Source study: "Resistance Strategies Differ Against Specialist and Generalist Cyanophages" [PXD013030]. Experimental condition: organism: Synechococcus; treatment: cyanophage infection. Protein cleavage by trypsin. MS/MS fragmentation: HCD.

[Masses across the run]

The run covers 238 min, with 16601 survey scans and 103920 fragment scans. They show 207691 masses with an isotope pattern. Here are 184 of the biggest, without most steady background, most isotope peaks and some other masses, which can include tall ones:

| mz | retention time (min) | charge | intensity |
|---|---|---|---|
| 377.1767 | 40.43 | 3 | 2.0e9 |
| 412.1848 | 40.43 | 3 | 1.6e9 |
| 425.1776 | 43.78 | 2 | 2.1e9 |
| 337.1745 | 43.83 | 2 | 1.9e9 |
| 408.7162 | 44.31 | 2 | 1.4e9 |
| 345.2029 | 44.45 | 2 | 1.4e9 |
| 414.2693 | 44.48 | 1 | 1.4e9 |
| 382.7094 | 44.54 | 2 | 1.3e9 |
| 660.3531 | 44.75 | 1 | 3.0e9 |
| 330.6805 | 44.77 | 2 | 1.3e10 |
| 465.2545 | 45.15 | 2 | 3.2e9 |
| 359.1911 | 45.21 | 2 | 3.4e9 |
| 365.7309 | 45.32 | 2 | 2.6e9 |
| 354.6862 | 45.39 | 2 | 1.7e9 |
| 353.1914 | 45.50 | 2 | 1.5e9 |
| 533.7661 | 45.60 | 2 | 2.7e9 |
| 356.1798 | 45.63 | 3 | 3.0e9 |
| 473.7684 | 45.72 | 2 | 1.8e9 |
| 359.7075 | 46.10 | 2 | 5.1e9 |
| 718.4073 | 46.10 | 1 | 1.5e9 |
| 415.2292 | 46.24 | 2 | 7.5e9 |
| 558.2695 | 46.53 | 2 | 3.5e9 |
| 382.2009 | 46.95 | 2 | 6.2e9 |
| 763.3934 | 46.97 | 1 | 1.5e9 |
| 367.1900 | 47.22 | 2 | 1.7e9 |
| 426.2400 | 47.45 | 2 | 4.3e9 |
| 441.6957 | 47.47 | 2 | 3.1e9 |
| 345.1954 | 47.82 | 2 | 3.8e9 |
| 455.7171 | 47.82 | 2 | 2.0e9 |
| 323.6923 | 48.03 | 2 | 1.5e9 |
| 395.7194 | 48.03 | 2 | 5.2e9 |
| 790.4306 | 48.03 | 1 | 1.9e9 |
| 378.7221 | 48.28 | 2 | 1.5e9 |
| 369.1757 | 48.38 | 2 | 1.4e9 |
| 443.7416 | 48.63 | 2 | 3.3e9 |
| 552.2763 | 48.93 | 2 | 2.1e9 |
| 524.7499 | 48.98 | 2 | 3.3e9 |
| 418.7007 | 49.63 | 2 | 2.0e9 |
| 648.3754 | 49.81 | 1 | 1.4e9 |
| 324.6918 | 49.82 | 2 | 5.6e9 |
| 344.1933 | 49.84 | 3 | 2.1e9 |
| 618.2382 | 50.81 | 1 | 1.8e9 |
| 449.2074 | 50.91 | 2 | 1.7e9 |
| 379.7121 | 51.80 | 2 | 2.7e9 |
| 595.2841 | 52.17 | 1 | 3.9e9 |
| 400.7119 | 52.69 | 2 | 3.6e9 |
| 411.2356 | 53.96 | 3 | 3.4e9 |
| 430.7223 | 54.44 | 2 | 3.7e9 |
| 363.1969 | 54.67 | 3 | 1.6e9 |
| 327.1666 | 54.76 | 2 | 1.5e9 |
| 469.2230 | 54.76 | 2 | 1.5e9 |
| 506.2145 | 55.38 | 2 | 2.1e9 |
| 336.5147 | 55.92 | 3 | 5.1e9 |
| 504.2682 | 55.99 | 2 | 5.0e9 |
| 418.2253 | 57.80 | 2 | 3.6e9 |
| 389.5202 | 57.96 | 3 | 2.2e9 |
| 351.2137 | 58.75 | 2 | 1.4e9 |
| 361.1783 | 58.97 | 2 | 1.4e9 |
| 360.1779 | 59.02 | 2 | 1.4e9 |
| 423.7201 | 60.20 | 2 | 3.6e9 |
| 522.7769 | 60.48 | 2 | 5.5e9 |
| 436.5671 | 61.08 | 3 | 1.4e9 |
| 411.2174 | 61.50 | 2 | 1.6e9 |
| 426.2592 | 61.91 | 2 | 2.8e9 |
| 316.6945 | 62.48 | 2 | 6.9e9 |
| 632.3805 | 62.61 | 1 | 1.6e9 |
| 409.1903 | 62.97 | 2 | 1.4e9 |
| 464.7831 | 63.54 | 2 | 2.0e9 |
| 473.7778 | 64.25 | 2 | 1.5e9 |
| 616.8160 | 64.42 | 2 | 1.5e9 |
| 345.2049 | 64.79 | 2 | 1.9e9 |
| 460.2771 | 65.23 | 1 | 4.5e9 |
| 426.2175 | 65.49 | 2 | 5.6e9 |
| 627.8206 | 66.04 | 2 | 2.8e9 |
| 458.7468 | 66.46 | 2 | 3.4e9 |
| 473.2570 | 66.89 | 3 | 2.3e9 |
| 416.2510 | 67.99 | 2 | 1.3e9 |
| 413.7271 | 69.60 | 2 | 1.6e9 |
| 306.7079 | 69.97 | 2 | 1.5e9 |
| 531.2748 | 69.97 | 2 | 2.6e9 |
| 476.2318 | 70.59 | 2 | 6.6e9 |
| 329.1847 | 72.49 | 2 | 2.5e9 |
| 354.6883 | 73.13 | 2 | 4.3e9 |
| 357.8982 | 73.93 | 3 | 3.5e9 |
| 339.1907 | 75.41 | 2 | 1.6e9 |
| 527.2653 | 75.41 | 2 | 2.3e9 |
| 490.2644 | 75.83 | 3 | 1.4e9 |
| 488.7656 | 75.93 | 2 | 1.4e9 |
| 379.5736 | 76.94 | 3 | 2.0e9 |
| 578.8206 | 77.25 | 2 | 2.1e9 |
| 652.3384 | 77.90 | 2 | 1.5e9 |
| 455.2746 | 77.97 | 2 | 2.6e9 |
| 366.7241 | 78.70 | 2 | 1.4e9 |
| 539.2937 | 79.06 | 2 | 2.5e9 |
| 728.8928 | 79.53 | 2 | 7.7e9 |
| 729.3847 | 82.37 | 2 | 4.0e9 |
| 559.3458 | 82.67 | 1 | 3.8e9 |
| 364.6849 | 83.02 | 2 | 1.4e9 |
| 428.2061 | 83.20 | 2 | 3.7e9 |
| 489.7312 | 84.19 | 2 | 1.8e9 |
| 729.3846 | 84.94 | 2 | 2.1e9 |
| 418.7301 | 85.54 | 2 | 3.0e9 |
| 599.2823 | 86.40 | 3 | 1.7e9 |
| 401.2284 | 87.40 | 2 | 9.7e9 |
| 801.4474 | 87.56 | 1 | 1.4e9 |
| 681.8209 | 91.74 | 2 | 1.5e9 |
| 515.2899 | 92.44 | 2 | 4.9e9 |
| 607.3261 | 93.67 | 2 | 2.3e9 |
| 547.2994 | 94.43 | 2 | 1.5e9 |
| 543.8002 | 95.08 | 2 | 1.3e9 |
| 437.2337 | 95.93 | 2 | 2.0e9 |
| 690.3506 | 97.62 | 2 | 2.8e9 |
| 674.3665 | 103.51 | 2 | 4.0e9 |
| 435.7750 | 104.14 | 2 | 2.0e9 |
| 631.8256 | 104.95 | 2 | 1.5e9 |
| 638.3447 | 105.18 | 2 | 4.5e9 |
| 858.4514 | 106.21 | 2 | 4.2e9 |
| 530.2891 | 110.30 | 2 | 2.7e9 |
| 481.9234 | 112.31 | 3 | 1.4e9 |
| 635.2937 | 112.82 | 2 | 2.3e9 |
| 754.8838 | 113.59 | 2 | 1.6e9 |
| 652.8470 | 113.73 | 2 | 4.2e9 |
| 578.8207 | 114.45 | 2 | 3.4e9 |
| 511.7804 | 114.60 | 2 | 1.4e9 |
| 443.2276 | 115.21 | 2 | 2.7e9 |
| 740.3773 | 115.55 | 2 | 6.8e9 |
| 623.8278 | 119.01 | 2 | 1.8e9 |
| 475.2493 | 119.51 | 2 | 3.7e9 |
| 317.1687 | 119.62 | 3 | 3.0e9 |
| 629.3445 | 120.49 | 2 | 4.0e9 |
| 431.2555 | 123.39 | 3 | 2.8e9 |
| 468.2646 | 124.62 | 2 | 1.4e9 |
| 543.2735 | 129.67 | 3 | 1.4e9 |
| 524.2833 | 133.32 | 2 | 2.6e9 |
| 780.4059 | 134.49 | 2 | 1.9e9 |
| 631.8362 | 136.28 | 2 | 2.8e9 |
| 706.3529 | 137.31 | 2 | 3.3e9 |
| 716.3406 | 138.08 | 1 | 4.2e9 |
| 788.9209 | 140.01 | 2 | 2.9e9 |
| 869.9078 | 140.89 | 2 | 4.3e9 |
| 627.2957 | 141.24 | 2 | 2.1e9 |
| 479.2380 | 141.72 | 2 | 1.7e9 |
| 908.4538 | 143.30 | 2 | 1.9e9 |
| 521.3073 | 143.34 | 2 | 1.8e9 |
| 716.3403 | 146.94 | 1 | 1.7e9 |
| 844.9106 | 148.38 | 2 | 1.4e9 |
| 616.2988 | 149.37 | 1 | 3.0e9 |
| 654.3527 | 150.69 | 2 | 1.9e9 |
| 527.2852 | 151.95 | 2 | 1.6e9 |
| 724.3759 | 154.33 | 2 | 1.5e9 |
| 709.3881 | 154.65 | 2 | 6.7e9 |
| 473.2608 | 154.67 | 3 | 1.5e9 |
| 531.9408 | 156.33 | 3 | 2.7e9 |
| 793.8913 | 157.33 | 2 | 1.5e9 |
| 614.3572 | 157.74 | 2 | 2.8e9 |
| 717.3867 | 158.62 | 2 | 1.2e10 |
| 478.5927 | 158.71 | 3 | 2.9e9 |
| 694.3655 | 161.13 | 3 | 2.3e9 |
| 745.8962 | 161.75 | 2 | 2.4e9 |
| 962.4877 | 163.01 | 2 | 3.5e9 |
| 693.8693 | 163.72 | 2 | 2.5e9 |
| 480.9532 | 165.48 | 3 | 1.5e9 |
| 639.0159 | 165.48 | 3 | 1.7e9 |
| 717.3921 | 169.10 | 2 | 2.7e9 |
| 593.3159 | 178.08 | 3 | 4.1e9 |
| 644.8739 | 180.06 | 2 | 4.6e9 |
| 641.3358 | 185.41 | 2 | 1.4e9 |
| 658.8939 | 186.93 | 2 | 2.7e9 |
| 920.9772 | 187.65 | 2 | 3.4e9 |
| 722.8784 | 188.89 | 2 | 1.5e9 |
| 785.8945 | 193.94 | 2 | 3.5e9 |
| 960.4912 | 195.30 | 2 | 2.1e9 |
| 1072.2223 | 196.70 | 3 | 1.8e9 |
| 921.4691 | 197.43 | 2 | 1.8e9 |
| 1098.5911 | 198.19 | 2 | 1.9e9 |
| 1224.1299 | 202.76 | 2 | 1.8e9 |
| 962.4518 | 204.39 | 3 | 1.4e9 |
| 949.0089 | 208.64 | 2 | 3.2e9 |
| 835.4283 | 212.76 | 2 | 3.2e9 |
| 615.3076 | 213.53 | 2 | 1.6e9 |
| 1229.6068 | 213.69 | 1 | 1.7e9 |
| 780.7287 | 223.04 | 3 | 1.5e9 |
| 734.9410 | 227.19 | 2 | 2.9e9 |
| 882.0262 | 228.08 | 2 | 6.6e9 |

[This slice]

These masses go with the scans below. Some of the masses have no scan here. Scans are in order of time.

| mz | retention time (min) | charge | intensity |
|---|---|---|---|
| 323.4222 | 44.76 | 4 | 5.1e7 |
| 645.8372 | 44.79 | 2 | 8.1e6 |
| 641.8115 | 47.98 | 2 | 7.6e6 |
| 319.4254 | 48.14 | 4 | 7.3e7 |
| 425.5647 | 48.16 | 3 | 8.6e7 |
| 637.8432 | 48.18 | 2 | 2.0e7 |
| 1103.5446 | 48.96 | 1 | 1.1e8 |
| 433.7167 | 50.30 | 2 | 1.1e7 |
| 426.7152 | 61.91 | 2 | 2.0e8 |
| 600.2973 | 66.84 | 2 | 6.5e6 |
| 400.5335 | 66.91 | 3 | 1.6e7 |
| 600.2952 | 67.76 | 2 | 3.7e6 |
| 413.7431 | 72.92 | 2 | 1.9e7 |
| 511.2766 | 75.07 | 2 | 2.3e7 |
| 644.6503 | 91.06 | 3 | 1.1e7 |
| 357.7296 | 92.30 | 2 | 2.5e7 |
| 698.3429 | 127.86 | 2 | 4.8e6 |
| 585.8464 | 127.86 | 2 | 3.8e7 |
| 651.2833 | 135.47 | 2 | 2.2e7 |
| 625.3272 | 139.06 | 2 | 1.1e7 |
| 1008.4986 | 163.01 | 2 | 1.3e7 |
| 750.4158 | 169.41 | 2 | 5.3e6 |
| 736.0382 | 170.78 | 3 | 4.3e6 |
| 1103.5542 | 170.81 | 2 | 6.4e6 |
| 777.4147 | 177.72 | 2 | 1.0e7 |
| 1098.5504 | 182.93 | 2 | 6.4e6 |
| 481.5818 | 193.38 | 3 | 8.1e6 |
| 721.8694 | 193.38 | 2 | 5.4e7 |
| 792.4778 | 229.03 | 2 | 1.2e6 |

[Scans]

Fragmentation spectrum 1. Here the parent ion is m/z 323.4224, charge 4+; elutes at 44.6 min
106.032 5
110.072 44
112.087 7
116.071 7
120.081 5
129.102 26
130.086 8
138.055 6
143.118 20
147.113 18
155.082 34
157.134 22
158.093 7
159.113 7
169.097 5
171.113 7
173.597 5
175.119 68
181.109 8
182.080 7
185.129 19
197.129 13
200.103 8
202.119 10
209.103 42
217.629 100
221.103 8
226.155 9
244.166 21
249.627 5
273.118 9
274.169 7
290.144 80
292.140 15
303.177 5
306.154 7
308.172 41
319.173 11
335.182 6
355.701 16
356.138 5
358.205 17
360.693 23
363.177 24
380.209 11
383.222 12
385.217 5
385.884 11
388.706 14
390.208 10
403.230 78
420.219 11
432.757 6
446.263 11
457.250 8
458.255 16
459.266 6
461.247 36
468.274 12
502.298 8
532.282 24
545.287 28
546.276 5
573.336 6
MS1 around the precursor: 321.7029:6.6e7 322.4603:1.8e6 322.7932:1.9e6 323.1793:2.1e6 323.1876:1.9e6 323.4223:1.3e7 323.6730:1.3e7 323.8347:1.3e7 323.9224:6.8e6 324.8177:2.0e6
Annotation: [(147.113, "y1"), (244.166, "y2"), (383.222, "y6++"), (432.757, "y7++"), (468.274, "y8++"), (358.205, "y9+++"), (356.138, "b3"), (129.102, "y1-H2O"), (130.086, "y1-NH3"), (226.155, "y2-H2O"), (459.266, "y8-H2O++"), (155.082, "b2-CH4SO"), (292.140, "b3-CH4SO"), (363.177, "b4-CH4SO"), (110.072, "H immonium"), (112.087, "R-NH3 immonium")]
Putative IDs:
* AM(+15.99)HAVIDRHPK (0.90)

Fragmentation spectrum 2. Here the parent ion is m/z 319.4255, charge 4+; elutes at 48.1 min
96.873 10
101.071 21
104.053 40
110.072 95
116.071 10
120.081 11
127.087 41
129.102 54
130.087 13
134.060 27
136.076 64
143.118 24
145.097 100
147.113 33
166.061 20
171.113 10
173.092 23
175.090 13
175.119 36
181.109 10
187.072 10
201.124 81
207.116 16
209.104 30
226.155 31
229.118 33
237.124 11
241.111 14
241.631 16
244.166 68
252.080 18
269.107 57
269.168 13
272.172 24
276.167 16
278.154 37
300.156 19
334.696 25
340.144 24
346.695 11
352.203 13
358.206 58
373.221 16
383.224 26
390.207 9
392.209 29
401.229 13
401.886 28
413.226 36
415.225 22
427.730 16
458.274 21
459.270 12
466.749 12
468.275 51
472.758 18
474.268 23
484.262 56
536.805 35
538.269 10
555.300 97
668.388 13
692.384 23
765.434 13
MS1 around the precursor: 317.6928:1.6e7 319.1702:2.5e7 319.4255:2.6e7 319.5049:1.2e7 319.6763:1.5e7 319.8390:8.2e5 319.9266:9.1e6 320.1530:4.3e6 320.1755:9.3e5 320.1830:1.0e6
Relative to scan 1, this peptide measures about 15.99 Da lighter. Recurring here: scan 1's y1, y2, y6++, y8++ and y9+++. Moved by the same mass: scan 1's b3 to 340.144.
Annotation: [(147.113, "y1"), (244.166, "y2"), (269.168, "y4++"), (765.434, "y6"), (383.224, "y6++"), (468.275, "y8++"), (536.805, "y9++"), (358.206, "y9+++"), (401.886, "y10+++"), (340.144, "b3"), (129.102, "y1-H2O"), (130.087, "y1-NH3"), (226.155, "y2-H2O"), (459.270, "y8-H2O++"), (175.090, "a2"), (104.053, "M immonium"), (110.072, "H immonium")]
Putative IDs:
* AMHAVIDRHPK (0.99)
Likely interfering peptide: TADLAAHTR [z=3] - b2 173.092, y1 175.119, y2 276.167, y3 413.226, y4 484.262, y5 555.300, y6 668.388

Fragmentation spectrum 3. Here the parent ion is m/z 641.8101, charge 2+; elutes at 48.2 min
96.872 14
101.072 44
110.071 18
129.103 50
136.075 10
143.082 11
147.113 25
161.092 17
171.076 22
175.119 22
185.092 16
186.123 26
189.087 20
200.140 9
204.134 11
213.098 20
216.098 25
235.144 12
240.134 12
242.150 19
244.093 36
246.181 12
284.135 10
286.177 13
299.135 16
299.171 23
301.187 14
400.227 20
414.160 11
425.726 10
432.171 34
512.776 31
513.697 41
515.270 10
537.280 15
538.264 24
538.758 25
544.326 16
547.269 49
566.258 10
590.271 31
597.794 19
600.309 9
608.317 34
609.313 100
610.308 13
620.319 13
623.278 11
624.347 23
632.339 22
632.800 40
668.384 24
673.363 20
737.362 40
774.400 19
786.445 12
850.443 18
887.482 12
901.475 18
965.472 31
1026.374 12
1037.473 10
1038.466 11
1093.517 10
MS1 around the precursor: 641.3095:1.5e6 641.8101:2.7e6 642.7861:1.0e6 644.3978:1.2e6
Annotation: no assignments
Putative IDs: no reliable match

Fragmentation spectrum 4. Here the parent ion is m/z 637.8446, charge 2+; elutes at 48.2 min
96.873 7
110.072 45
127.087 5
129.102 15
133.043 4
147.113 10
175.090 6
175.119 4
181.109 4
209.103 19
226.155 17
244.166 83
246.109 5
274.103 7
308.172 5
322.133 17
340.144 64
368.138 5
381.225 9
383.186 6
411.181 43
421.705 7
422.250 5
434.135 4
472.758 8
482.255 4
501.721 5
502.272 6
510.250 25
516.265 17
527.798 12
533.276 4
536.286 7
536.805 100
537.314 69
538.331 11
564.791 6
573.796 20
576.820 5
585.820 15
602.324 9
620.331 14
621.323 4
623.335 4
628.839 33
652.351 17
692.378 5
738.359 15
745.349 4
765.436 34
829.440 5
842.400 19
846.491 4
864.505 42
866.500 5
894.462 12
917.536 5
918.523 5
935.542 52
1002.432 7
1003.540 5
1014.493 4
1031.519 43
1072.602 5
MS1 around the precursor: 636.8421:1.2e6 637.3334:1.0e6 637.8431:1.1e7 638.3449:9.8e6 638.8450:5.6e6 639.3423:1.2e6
The same neutral mass as scan 2, in a different charge state and at about the same time. Shared peaks include that scan's b3, y1, y2, y6 and y9++.
Annotation: [(147.113, "y1"), (244.166, "y2"), (381.225, "y3"), (652.351, "y5"), (765.436, "y6"), (864.505, "y7"), (935.542, "y8"), (1072.602, "y9"), (536.805, "y9++"), (602.324, "y10++"), (340.144, "b3"), (411.181, "b4"), (510.250, "b5"), (623.335, "b6"), (738.359, "b7"), (894.462, "b8"), (1031.519, "b9"), (516.265, "b9++"), (564.791, "b10++"), (129.102, "y1-H2O"), (226.155, "y2-H2O"), (846.491, "y7-H2O"), (917.536, "y8-H2O"), (918.523, "y8-NH3"), (527.798, "y9-H2O++"), (322.133, "b3-H2O"), (1014.493, "b9-NH3"), (175.090, "a2"), (383.186, "a4"), (482.255, "a5"), (628.839, "p-H2O++"), (181.109, "HA-CO internal"), (209.103, "HA internal"), (308.172, "HAV internal"), (110.072, "H immonium")]
Putative IDs:
* AMHAVIDRHPK (0.99)

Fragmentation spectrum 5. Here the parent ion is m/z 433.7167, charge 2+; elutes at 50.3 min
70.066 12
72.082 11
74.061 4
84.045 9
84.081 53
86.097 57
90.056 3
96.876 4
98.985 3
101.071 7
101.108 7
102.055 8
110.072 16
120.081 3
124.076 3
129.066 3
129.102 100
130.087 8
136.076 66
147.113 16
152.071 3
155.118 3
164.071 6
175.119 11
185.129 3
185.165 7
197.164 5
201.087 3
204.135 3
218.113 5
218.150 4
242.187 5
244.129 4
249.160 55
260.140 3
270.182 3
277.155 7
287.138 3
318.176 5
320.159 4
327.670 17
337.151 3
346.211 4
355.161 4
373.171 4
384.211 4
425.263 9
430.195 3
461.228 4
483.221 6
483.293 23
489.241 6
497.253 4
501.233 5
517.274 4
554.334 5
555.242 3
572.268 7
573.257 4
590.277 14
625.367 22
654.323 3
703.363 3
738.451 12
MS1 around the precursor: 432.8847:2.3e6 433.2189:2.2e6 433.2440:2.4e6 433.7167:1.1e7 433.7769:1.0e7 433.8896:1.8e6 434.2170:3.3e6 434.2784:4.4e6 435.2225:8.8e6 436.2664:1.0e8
Annotation: [(90.056, "y1"), (218.113, "y2"), (346.211, "y3"), (461.228, "y4"), (590.277, "y5"), (703.363, "y6"), (277.155, "b2"), (201.087, "y2-NH3"), (572.268, "y5-H2O"), (573.257, "y5-NH3"), (249.160, "a2"), (355.161, "EDK-H2O internal"), (373.171, "EDK internal"), (501.233, "EDKQ internal"), (84.045, "E-H2O immonium"), (84.081, "K-NH3 immonium"), (86.097, "L/I immonium"), (101.071, "Q immonium"), (101.108, "K immonium"), (102.055, "E immonium"), (136.076, "Y immonium")]
Putative IDs:
* YIEDKQA (0.99)

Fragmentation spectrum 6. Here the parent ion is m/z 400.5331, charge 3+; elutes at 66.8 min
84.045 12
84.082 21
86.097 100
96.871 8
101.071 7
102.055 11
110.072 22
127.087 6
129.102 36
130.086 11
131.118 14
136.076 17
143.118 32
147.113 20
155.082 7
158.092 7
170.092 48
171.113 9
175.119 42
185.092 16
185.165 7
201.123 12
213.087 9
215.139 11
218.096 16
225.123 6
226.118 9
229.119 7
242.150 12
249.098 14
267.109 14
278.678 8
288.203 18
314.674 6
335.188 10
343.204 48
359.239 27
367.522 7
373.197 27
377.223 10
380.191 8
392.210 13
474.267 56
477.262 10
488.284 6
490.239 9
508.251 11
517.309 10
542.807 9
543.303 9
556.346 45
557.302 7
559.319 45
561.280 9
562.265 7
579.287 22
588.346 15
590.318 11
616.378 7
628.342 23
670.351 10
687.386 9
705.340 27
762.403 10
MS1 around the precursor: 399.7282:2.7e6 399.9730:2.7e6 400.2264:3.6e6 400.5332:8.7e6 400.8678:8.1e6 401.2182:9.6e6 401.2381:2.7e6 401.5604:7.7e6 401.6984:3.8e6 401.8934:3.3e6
Annotation: [(175.119, "y1"), (288.203, "y2"), (359.239, "y3"), (474.267, "y4"), (267.109, "b2"), (380.191, "b3"), (508.251, "b4"), (579.287, "b5"), (158.092, "y1-NH3"), (557.302, "y5-CH4SO"), (628.342, "y6-CH4SO"), (249.098, "b2-H2O"), (490.239, "b4-H2O"), (561.280, "b5-H2O"), (562.265, "b5-NH3"), (102.055, "a1"), (84.045, "E-H2O immonium"), (86.097, "L/I immonium"), (101.071, "Q immonium"), (110.072, "H immonium")]
Putative IDs:
* EHLQAM(+15.99)DALR (0.99)

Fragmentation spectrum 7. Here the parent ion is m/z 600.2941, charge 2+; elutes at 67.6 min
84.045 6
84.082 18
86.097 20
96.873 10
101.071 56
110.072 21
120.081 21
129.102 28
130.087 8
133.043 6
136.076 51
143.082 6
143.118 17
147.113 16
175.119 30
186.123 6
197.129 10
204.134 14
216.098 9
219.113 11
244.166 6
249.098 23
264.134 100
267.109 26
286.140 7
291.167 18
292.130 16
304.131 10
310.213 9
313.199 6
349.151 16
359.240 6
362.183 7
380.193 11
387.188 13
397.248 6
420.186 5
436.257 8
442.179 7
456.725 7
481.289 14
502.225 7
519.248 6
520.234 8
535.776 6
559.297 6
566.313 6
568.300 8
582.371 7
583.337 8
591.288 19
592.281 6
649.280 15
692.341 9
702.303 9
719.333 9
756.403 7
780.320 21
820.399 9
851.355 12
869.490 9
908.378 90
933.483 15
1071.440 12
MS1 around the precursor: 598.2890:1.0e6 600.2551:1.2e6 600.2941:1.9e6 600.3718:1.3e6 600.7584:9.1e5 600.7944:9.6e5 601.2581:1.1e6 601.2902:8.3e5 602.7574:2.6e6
Same neutral mass as scan 6, at another charge. Recurring here: that scan's b2, b3, y1 and y3.
Annotation: [(175.119, "y1"), (359.240, "y3"), (692.341, "y6"), (820.399, "y7"), (933.483, "y8"), (535.776, "y9++"), (267.109, "b2"), (380.193, "b3"), (756.403, "y7-CH4SO"), (869.490, "y8-CH4SO"), (249.098, "b2-H2O"), (362.183, "b3-H2O"), (568.300, "p-CH4SO++"), (591.288, "p-H2O++"), (84.045, "E-H2O immonium"), (86.097, "L/I immonium"), (101.071, "Q immonium"), (110.072, "H immonium")]
Putative IDs:
* EHLQAM(+15.99)DALR (0.99)

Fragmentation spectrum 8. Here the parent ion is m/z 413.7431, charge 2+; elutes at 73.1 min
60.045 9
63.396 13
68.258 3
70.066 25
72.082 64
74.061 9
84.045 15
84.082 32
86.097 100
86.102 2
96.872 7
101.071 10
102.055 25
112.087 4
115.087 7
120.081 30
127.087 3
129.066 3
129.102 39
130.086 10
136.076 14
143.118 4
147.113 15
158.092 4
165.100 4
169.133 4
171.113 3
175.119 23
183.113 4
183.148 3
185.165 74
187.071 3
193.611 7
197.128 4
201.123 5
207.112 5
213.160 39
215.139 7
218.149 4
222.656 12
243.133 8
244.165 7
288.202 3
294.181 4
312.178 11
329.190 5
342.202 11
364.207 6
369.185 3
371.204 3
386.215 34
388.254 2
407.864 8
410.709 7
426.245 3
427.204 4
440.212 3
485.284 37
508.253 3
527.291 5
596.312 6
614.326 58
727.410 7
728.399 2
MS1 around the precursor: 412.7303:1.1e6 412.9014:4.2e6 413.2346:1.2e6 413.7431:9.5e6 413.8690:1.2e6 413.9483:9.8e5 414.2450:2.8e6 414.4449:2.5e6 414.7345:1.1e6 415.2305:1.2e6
Annotation: [(175.119, "y1"), (329.190, "y3"), (386.215, "y4"), (193.611, "y4++"), (485.284, "y5"), (614.326, "y6"), (727.410, "y7"), (364.207, "y7++"), (213.160, "b2"), (342.202, "b3"), (158.092, "y1-NH3"), (369.185, "y4-NH3"), (596.312, "y6-H2O"), (185.165, "a2"), (215.139, "LE-CO internal"), (243.133, "LE internal"), (70.066, "P immonium"), (72.082, "V immonium"), (84.045, "E-H2O immonium"), (86.097, "L/I immonium"), (102.055, "E immonium"), (112.087, "R-NH3 immonium")]
Putative IDs:
* VLEVGPGR (0.99)

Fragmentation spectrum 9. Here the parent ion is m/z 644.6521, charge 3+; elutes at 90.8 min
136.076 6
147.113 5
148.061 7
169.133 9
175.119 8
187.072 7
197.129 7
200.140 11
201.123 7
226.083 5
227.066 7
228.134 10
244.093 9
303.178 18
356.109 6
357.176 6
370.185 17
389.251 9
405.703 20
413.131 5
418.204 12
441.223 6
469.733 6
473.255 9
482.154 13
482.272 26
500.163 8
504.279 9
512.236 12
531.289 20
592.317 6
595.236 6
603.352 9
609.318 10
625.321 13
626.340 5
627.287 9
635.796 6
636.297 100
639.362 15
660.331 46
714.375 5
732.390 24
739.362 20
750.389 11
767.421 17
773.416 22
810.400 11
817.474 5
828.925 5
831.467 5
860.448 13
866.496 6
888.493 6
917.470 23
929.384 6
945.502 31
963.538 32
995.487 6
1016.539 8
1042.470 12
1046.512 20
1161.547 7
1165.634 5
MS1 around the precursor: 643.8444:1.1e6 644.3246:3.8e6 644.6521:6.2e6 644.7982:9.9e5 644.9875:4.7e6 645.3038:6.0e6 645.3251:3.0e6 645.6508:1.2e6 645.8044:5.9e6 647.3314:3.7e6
Annotation: [(147.113, "y1"), (639.362, "y6"), (767.421, "y7"), (866.496, "y8"), (963.538, "y9"), (482.272, "y9++"), (1165.634, "y11"), (828.925, "y16++"), (200.140, "y2-H2O"), (201.123, "y2-NH3"), (750.389, "y7-NH3")]
Putative IDs:
* GSMTM(+15.99)GSVTTPVQGNLHAK (0.85)
Likely interfering peptide: QDEGSIELDGAR [z=2] - y1 175.119, b2 244.093, y3 303.178, y4 418.204, y5 531.289, y6 660.331, y7 773.416, y8 860.448, y9 917.470, y10 1046.512, y11 1161.547

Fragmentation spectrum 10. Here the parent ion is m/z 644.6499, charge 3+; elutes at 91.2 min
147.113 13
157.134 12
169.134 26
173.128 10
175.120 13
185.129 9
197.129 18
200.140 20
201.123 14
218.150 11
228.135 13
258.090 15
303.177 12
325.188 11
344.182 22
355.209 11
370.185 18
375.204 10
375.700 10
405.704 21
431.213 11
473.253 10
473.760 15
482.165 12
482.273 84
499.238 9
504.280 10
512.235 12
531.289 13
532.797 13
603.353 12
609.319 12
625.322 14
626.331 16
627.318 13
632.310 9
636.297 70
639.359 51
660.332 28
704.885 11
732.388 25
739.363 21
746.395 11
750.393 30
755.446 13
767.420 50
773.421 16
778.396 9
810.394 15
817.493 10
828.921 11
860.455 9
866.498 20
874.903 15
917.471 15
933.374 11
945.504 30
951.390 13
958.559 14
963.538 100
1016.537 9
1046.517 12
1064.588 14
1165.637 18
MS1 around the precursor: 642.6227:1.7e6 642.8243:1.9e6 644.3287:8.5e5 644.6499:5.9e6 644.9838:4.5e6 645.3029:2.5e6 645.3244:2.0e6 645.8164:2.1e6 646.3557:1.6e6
The same precursor as scan 9 and at about the same time. Recurring here: that scan's y1, y6, y7, y9, y9++, y11 and y16++.
Annotation: [(147.113, "y1"), (218.150, "y2"), (355.209, "y3"), (639.359, "y6"), (767.420, "y7"), (963.538, "y9"), (482.273, "y9++"), (1064.588, "y10"), (532.797, "y10++"), (1165.637, "y11"), (704.885, "y14++"), (778.396, "y15++"), (828.921, "y16++"), (200.140, "y2-H2O"), (201.123, "y2-NH3"), (750.393, "y7-NH3"), (375.700, "y7-NH3++"), (473.760, "y9-NH3++"), (258.090, "b3-H2O"), (951.390, "b10-H2O"), (169.134, "PV-CO internal"), (197.129, "PV internal"), (228.135, "VQ internal"), (325.188, "PVQ internal")]
Putative IDs:
* GSMTM(+15.99)GSVTTPVQGNLHAK (0.99)
Likely interfering peptide: QDEGSIELDGAR [z=2] - y1 175.120, y3 303.177, y5 531.289, y6 660.332, y7 773.421, y8 860.455, y9 917.471, y10 1046.517

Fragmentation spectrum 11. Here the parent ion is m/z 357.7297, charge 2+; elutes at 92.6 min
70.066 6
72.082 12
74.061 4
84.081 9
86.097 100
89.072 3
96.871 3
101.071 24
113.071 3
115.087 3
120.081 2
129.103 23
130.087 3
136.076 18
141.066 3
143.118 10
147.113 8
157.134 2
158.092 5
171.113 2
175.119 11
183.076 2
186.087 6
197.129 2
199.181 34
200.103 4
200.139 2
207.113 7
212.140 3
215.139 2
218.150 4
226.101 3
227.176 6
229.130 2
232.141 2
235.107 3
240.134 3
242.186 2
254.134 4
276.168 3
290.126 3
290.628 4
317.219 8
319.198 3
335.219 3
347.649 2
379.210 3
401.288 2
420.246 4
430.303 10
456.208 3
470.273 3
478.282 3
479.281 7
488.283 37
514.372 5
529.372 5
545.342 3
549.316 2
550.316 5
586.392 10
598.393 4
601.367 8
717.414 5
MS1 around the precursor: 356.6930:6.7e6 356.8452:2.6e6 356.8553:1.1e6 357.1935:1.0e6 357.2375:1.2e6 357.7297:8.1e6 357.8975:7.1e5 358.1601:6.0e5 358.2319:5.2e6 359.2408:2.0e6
Annotation: [(147.113, "y1"), (317.219, "y3"), (430.303, "y4"), (529.372, "y5"), (586.392, "y6"), (186.087, "b2"), (129.103, "y1-H2O"), (130.087, "y1-NH3"), (242.186, "y2-H2O"), (101.071, "a1"), (158.092, "a2"), (72.082, "V immonium"), (84.081, "K-NH3 immonium"), (86.097, "L/I immonium")]
Putative IDs:
* (+57.02)-AGVLGLK (0.75)

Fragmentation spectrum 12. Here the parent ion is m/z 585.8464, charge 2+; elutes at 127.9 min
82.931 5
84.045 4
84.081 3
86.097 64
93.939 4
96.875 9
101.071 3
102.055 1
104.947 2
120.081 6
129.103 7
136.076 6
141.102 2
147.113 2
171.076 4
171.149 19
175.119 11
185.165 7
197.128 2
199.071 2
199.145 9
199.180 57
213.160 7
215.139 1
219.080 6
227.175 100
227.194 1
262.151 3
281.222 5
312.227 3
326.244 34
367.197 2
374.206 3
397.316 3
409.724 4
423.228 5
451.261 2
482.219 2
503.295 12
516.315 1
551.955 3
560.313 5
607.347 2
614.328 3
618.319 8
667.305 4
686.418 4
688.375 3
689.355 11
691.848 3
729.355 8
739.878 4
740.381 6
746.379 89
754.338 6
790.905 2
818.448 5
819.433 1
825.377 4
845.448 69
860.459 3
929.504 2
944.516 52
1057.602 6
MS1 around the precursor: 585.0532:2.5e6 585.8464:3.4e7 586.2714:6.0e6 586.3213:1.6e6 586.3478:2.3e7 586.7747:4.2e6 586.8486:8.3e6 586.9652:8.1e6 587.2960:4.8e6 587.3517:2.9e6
Annotation: [(175.119, "y1"), (262.151, "y2"), (503.295, "y4"), (618.319, "y5"), (689.355, "y6"), (746.379, "y7"), (845.448, "y8"), (423.228, "y8++"), (944.516, "y9"), (1057.602, "y10"), (227.175, "b2"), (326.244, "b3"), (729.355, "y7-NH3"), (199.180, "a2"), (171.149, "VV-CO internal"), (185.165, "LV-CO internal"), (199.145, "VV internal"), (213.160, "LV internal"), (312.227, "LVV internal"), (84.045, "Q-NH3 immonium"), (86.097, "L/I immonium"), (101.071, "Q immonium")]
Putative IDs:
* ILVVGADQLSR (0.99)

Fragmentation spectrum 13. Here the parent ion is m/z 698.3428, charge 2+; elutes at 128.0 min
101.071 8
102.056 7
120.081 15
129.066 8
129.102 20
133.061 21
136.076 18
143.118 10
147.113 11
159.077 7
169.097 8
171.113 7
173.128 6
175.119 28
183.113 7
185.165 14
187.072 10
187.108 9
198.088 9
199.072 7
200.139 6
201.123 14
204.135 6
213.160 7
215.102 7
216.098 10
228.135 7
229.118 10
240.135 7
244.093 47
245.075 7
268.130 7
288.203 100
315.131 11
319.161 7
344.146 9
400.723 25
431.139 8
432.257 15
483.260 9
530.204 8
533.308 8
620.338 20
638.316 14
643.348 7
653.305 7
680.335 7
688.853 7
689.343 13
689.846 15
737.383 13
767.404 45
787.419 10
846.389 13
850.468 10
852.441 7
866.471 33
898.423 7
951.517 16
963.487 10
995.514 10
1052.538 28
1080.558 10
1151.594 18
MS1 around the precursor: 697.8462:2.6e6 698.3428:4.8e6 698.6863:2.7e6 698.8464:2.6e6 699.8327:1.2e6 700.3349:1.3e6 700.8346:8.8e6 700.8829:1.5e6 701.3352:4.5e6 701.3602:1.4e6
Annotation: [(175.119, "y1"), (533.308, "y5"), (620.338, "y6"), (767.404, "y7"), (866.471, "y8"), (995.514, "y9"), (1052.538, "y10"), (215.102, "b2"), (344.146, "b3"), (530.204, "b5"), (187.108, "a2"), (689.343, "p-H2O++"), (431.139, "N(+0.98)EGE internal"), (102.056, "E immonium"), (120.081, "F immonium"), (689.846, "p-H2O++ isotope")]
Putative IDs:
* VN(+0.98)EGEVFSGSITR (0.98)

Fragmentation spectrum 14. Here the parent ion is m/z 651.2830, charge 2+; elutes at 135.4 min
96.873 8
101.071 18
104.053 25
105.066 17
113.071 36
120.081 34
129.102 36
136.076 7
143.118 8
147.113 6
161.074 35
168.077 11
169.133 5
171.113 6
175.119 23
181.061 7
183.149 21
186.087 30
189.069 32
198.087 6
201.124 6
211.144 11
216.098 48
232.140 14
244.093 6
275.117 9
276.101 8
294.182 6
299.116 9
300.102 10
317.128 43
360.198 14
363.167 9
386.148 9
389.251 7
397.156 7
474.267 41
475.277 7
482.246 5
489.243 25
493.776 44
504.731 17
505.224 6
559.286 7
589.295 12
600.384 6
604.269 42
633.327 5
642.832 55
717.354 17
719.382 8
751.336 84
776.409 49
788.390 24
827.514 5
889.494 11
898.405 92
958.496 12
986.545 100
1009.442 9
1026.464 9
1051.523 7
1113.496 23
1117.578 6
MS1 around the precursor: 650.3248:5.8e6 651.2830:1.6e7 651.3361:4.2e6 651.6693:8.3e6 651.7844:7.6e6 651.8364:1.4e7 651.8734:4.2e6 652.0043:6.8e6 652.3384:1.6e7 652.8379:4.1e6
Annotation: [(175.119, "y1"), (232.140, "y2"), (360.198, "y3"), (489.243, "y4"), (604.269, "y5"), (751.336, "y6"), (898.405, "y7"), (1026.464, "y8"), (1113.496, "y9"), (189.069, "b2"), (276.101, "b3"), (1009.442, "y8-NH3"), (504.731, "y8-H2O++"), (505.224, "y8-NH3++"), (386.148, "b4-H2O"), (161.074, "a2"), (363.167, "SQF internal"), (101.071, "Q immonium"), (104.053, "M immonium"), (120.081, "F immonium")]
Putative IDs:
* GMSQFFDEQGR (0.99)

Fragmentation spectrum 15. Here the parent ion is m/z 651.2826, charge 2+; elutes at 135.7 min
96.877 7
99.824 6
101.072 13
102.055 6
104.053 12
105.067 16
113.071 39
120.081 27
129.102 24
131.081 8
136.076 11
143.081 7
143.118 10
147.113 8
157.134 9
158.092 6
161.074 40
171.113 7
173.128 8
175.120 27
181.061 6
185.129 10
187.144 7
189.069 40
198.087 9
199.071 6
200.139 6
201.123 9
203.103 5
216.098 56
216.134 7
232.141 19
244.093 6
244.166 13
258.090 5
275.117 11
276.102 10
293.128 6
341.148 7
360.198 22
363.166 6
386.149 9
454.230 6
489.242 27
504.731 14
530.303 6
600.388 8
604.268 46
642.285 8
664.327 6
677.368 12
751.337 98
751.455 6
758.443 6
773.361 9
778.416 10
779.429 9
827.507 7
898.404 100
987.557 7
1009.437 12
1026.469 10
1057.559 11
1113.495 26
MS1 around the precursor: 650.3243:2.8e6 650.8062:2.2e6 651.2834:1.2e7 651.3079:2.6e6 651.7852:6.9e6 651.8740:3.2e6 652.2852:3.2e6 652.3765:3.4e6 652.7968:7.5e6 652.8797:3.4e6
Same precursor as scan 14 and at about the same time. The peaks in common include scan 14's y2, y3, y4, y5, y6, y7, y8 and y9.
Annotation: [(175.120, "y1"), (232.141, "y2"), (360.198, "y3"), (489.242, "y4"), (604.268, "y5"), (751.337, "y6"), (898.404, "y7"), (1026.469, "y8"), (1113.495, "y9"), (189.069, "b2"), (276.102, "b3"), (158.092, "y1-NH3"), (1009.437, "y8-NH3"), (504.731, "y8-H2O++"), (258.090, "b3-H2O"), (386.149, "b4-H2O"), (161.074, "a2"), (198.087, "SQ-H2O internal"), (216.098, "SQ internal"), (363.166, "SQF internal"), (101.072, "Q immonium"), (102.055, "E immonium"), (104.053, "M immonium"), (120.081, "F immonium")]
Putative IDs:
* GMSQFFDEQGR (0.99)

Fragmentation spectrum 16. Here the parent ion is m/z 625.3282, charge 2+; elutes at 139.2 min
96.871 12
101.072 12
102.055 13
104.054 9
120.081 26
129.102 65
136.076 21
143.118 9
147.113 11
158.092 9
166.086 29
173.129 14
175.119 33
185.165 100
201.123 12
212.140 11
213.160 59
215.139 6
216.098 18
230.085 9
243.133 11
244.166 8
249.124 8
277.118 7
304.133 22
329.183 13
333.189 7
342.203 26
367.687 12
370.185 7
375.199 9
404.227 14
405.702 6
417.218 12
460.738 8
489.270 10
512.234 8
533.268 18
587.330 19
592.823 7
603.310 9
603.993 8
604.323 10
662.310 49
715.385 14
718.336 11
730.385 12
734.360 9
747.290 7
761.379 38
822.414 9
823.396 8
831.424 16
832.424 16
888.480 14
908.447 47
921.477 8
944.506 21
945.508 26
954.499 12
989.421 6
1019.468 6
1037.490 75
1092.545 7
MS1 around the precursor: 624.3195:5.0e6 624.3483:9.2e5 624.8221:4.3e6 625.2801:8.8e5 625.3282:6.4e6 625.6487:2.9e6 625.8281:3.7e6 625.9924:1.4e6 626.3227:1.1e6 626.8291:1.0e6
Annotation: [(175.119, "y1"), (333.189, "y3"), (404.227, "y4"), (533.268, "y5"), (662.310, "y6"), (761.379, "y7"), (908.447, "y8"), (1037.490, "y9"), (213.160, "b2"), (342.203, "b3"), (489.270, "b4"), (158.092, "y1-NH3"), (185.165, "a2"), (215.139, "IE-CO internal"), (243.133, "IE internal"), (249.124, "EF-CO internal"), (277.118, "EF internal"), (102.055, "E immonium"), (120.081, "F immonium")]
Putative IDs:
* VIEFVEEAASR (0.99)

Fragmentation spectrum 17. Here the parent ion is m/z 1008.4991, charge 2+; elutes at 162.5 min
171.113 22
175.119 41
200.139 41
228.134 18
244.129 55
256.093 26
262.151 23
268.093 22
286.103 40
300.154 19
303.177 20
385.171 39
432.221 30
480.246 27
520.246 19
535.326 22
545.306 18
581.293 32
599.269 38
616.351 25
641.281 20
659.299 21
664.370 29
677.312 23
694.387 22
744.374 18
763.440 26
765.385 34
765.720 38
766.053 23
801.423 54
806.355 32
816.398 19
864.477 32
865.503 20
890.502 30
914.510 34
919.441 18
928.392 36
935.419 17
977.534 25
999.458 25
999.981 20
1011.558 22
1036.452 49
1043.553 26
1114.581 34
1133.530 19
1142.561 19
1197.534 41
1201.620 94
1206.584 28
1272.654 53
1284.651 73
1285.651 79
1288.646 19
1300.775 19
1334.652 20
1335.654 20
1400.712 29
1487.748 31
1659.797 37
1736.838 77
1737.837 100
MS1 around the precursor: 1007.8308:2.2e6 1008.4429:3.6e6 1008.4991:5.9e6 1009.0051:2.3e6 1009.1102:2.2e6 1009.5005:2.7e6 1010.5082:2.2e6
Annotation: [(175.119, "y1"), (303.177, "y2"), (432.221, "y3"), (545.306, "y4"), (616.351, "y5"), (801.423, "y7"), (914.510, "y8"), (1043.553, "y9"), (1114.581, "y10"), (1201.620, "y11"), (1272.654, "y12"), (1400.712, "y14"), (1487.748, "y15"), (744.374, "y15++"), (1659.797, "y17"), (244.129, "b3"), (999.981, "p-NH3++"), (300.154, "ELG internal")]
Putative IDs:
* SGVIGDSGAASAELGQALEQR (0.90)

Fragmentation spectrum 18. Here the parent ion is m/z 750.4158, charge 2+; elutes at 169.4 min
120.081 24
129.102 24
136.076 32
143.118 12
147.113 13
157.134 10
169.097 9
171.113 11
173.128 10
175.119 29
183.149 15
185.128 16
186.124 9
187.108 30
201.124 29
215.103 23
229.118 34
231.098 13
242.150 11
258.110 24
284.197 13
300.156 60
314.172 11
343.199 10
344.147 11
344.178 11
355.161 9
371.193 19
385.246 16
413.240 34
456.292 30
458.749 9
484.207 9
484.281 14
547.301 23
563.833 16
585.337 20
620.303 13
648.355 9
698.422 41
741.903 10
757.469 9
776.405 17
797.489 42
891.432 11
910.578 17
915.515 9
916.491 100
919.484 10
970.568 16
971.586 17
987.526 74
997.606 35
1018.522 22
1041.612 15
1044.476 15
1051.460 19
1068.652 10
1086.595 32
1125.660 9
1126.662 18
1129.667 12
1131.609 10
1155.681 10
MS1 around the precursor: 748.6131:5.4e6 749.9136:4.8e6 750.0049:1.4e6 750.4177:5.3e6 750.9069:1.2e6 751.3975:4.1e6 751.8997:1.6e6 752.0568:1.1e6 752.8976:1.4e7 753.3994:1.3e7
Annotation: [(175.119, "y1"), (916.491, "y8"), (458.749, "y8++"), (987.526, "y9"), (1086.595, "y10"), (229.118, "b2"), (300.156, "b3"), (413.240, "b4"), (201.124, "a2"), (385.246, "a4"), (284.197, "ALV internal"), (314.172, "EAL internal"), (355.161, "APEG internal"), (120.081, "F immonium")]
Putative IDs:
* VEALVAPEGTLPFR via the M+1 peak (0.80)

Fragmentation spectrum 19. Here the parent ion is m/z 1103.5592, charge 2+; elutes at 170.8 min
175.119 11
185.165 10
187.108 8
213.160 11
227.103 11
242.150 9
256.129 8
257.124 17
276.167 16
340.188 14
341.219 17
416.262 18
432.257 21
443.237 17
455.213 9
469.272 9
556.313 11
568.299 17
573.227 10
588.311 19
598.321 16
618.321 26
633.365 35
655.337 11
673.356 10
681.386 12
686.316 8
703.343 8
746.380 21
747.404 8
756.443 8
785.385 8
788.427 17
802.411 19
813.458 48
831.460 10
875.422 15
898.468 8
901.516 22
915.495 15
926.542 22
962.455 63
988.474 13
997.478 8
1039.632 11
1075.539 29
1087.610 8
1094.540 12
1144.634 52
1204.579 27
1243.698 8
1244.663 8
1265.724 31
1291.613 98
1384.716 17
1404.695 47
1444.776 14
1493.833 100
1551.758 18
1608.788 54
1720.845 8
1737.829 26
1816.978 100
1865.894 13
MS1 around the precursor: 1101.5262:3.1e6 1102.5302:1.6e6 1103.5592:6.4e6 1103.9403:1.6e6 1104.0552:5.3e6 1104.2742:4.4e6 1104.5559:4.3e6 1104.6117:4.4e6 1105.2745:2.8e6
Annotation: [(276.167, "y2"), (432.257, "y4"), (618.321, "y6"), (746.380, "y7"), (875.422, "y8"), (962.455, "y9"), (1075.539, "y10"), (1204.579, "y11"), (1291.613, "y12"), (1404.695, "y13"), (1551.758, "y14"), (1608.788, "y15"), (1737.829, "y16"), (1865.894, "y17"), (997.478, "y18++"), (213.160, "b2"), (341.219, "b3"), (598.321, "b5"), (655.337, "b6"), (802.411, "b7"), (915.495, "b8"), (1244.663, "b11"), (988.474, "y18-H2O++"), (785.385, "b7-NH3"), (898.468, "b8-NH3"), (185.165, "a2"), (1094.540, "p-H2O++"), (242.150, "LQ internal"), (257.124, "QQ internal")]
Putative IDs:
* VLQQEGFISEISEQGEGVRT (0.99)

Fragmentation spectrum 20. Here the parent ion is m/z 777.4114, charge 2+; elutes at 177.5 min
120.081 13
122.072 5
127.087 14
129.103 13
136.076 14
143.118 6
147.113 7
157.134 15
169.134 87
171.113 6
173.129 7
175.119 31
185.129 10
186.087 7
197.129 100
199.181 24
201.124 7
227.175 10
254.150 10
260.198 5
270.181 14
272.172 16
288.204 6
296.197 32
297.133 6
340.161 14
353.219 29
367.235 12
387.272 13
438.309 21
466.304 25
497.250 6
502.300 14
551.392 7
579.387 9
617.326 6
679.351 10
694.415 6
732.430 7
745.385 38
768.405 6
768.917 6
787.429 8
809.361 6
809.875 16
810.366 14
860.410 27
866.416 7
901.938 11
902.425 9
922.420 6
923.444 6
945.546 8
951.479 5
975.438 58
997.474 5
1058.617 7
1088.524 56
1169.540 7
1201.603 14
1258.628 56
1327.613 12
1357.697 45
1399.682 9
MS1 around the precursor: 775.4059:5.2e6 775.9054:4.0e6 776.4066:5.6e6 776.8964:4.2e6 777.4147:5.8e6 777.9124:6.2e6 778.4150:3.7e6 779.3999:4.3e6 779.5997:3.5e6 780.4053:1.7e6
Annotation: [(175.119, "y1"), (288.204, "y2"), (387.272, "y3"), (502.300, "y4"), (617.326, "y5"), (745.385, "y7"), (860.410, "y8"), (975.438, "y9"), (1088.524, "y10"), (1201.603, "y11"), (1258.628, "y12"), (1357.697, "y13"), (679.351, "y13++"), (197.129, "b2"), (296.197, "b3"), (353.219, "b4"), (466.304, "b5"), (579.387, "b6"), (694.415, "b7"), (169.134, "a2"), (438.309, "a5"), (551.392, "a6"), (768.405, "p-H2O++"), (143.118, "GL-CO internal"), (171.113, "GL internal"), (199.181, "LL-CO internal"), (227.175, "LL internal"), (270.181, "VGL internal")]
Putative IDs:
* PVVGLLDDGADDVLR (0.99)

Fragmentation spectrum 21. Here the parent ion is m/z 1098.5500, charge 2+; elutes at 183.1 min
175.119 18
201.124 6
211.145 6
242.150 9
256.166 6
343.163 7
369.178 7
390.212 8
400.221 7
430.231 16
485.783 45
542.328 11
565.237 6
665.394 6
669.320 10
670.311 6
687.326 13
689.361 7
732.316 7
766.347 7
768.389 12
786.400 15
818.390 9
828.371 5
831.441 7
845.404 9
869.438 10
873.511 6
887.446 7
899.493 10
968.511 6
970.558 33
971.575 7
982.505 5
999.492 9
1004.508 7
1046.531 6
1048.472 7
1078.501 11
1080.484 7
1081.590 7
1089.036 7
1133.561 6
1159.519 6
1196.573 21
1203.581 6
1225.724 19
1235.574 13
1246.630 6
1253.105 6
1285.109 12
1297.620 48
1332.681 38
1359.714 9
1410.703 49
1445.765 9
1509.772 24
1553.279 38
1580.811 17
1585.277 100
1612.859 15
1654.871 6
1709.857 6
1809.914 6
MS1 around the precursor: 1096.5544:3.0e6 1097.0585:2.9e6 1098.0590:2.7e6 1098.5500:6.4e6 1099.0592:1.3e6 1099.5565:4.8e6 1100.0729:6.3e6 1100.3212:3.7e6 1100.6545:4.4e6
Annotation: [(175.119, "y1"), (390.212, "y3"), (766.347, "y6"), (1196.573, "y10"), (1297.620, "y11"), (1410.703, "y12"), (1509.772, "y13"), (1580.811, "y14"), (1809.914, "y16"), (687.326, "b7"), (786.400, "b8"), (1080.484, "y9-NH3"), (369.178, "b4-H2O"), (669.320, "b7-H2O"), (670.311, "b7-NH3"), (768.389, "b8-H2O"), (1081.590, "b11-H2O"), (400.221, "VTQA internal"), (430.231, "TVTQ internal")]
Putative IDs:
* GETVTQAVITVPAYFNDSQR (0.90)

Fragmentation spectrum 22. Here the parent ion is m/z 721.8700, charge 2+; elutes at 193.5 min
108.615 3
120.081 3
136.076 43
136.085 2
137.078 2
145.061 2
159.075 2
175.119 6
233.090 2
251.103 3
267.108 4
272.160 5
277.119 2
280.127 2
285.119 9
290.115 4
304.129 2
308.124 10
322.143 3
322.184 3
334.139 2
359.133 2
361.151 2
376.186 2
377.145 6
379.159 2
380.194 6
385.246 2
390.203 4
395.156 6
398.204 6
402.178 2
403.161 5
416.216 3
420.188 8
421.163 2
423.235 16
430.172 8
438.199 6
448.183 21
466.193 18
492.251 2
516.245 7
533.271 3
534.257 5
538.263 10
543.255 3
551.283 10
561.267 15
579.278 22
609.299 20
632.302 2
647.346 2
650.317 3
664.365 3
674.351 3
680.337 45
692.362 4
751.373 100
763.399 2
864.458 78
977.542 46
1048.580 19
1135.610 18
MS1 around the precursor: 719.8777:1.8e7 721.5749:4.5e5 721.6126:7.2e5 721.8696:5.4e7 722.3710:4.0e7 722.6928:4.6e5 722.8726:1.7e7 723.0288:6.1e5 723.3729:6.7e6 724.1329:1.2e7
Annotation: [(175.119, "y1"), (322.184, "y2"), (423.235, "y3"), (538.263, "y4"), (609.299, "y5"), (680.337, "y6"), (751.373, "y7"), (376.186, "y7++"), (864.458, "y8"), (977.542, "y9"), (1048.580, "y10"), (1135.610, "y11"), (145.061, "b2"), (308.124, "b3"), (395.156, "b4"), (466.193, "b5"), (579.278, "b6"), (692.362, "b7"), (763.399, "b8"), (290.115, "b3-H2O"), (377.145, "b4-H2O"), (448.183, "b5-H2O"), (561.267, "b6-H2O"), (674.351, "b7-H2O"), (280.127, "a3"), (438.199, "a5"), (551.283, "a6"), (664.365, "a7"), (159.075, "SA internal"), (233.090, "YS-H2O internal"), (251.103, "YS internal"), (272.160, "SAL internal"), (379.159, "GYSA internal"), (385.246, "SALI internal"), (120.081, "F immonium"), (136.076, "Y immonium"), (137.078, "Y immonium isotope")]
Putative IDs:
* SGYSALIAAADTFR (0.99)

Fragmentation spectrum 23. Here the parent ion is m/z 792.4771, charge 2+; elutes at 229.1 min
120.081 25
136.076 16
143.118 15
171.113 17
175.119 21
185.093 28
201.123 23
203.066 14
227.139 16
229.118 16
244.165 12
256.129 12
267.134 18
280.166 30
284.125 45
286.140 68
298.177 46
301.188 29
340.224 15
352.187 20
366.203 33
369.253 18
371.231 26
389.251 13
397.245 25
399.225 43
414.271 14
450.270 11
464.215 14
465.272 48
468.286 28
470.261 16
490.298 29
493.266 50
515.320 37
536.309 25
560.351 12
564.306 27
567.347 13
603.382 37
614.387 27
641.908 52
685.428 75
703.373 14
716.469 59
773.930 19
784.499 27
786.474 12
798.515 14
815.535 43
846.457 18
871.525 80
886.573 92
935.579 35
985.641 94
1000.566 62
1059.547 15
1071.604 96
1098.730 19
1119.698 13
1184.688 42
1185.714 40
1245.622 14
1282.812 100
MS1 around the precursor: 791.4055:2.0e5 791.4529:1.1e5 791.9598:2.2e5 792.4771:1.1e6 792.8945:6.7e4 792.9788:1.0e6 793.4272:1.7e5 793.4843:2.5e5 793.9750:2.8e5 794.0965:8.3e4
Annotation: [(175.119, "y1"), (389.251, "y3"), (490.298, "y4"), (603.382, "y5"), (716.469, "y6"), (815.535, "y7"), (886.573, "y8"), (985.641, "y9"), (1098.730, "y10"), (1282.812, "y12"), (641.908, "y12++"), (203.066, "b2"), (798.515, "y7-NH3"), (284.125, "b3-H2O"), (280.166, "PSI-H2O internal"), (298.177, "PSI internal"), (371.231, "SIVA internal"), (397.245, "VPSI internal"), (567.347, "PSIVAV internal")]
Putative IDs:
* DSVPSIVAVLITLTR (0.99)
Likely interfering peptide: GIDILAESVAVTLGPK [z=2] - b2 171.113, y2 244.165, b3 286.140, y3 301.188, b4 399.225, y4 414.271, y5 515.320, y6 614.387, y7 685.428, y8 784.499, y9 871.525, y10 1000.566, y11 1071.604, y12 1184.688

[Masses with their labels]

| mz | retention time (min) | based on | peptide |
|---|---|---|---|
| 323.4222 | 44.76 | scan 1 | AM(+15.99)HAVIDRHPK |
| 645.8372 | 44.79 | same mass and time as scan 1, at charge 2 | AM(+15.99)HAVIDRHPK |
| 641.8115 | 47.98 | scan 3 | unknown |
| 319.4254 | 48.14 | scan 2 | AMHAVIDRHPK |
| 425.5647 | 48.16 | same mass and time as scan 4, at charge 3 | AMHAVIDRHPK |
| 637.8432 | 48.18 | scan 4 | AMHAVIDRHPK |
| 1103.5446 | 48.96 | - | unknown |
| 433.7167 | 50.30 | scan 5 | YIEDKQA |
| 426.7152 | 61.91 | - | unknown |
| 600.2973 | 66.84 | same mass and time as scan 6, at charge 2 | EHLQAM(+15.99)DALR |
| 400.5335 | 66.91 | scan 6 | EHLQAM(+15.99)DALR |
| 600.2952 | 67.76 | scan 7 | EHLQAM(+15.99)DALR |
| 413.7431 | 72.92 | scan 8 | VLEVGPGR |
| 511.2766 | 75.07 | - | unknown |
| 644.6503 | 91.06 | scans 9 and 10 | GSMTM(+15.99)GSVTTPVQGNLHAK |
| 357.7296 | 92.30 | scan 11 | (+57.02)-AGVLGLK (uncertain) |
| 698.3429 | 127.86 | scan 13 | VN(+0.98)EGEVFSGSITR |
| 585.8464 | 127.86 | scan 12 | ILVVGADQLSR |
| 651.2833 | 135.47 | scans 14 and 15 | GMSQFFDEQGR |
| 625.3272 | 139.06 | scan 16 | VIEFVEEAASR |
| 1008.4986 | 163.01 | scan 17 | SGVIGDSGAASAELGQALEQR |
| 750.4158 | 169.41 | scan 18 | VEALVAPEGTLPFR via the M+1 peak (uncertain) |
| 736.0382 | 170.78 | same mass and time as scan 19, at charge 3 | VLQQEGFISEISEQGEGVRT |
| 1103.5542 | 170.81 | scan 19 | VLQQEGFISEISEQGEGVRT |
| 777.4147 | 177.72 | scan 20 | PVVGLLDDGADDVLR |
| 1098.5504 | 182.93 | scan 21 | GETVTQAVITVPAYFNDSQR |
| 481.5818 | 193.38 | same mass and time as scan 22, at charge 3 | SGYSALIAAADTFR |
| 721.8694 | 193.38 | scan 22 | SGYSALIAAADTFR |
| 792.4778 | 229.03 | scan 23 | DSVPSIVAVLITLTR |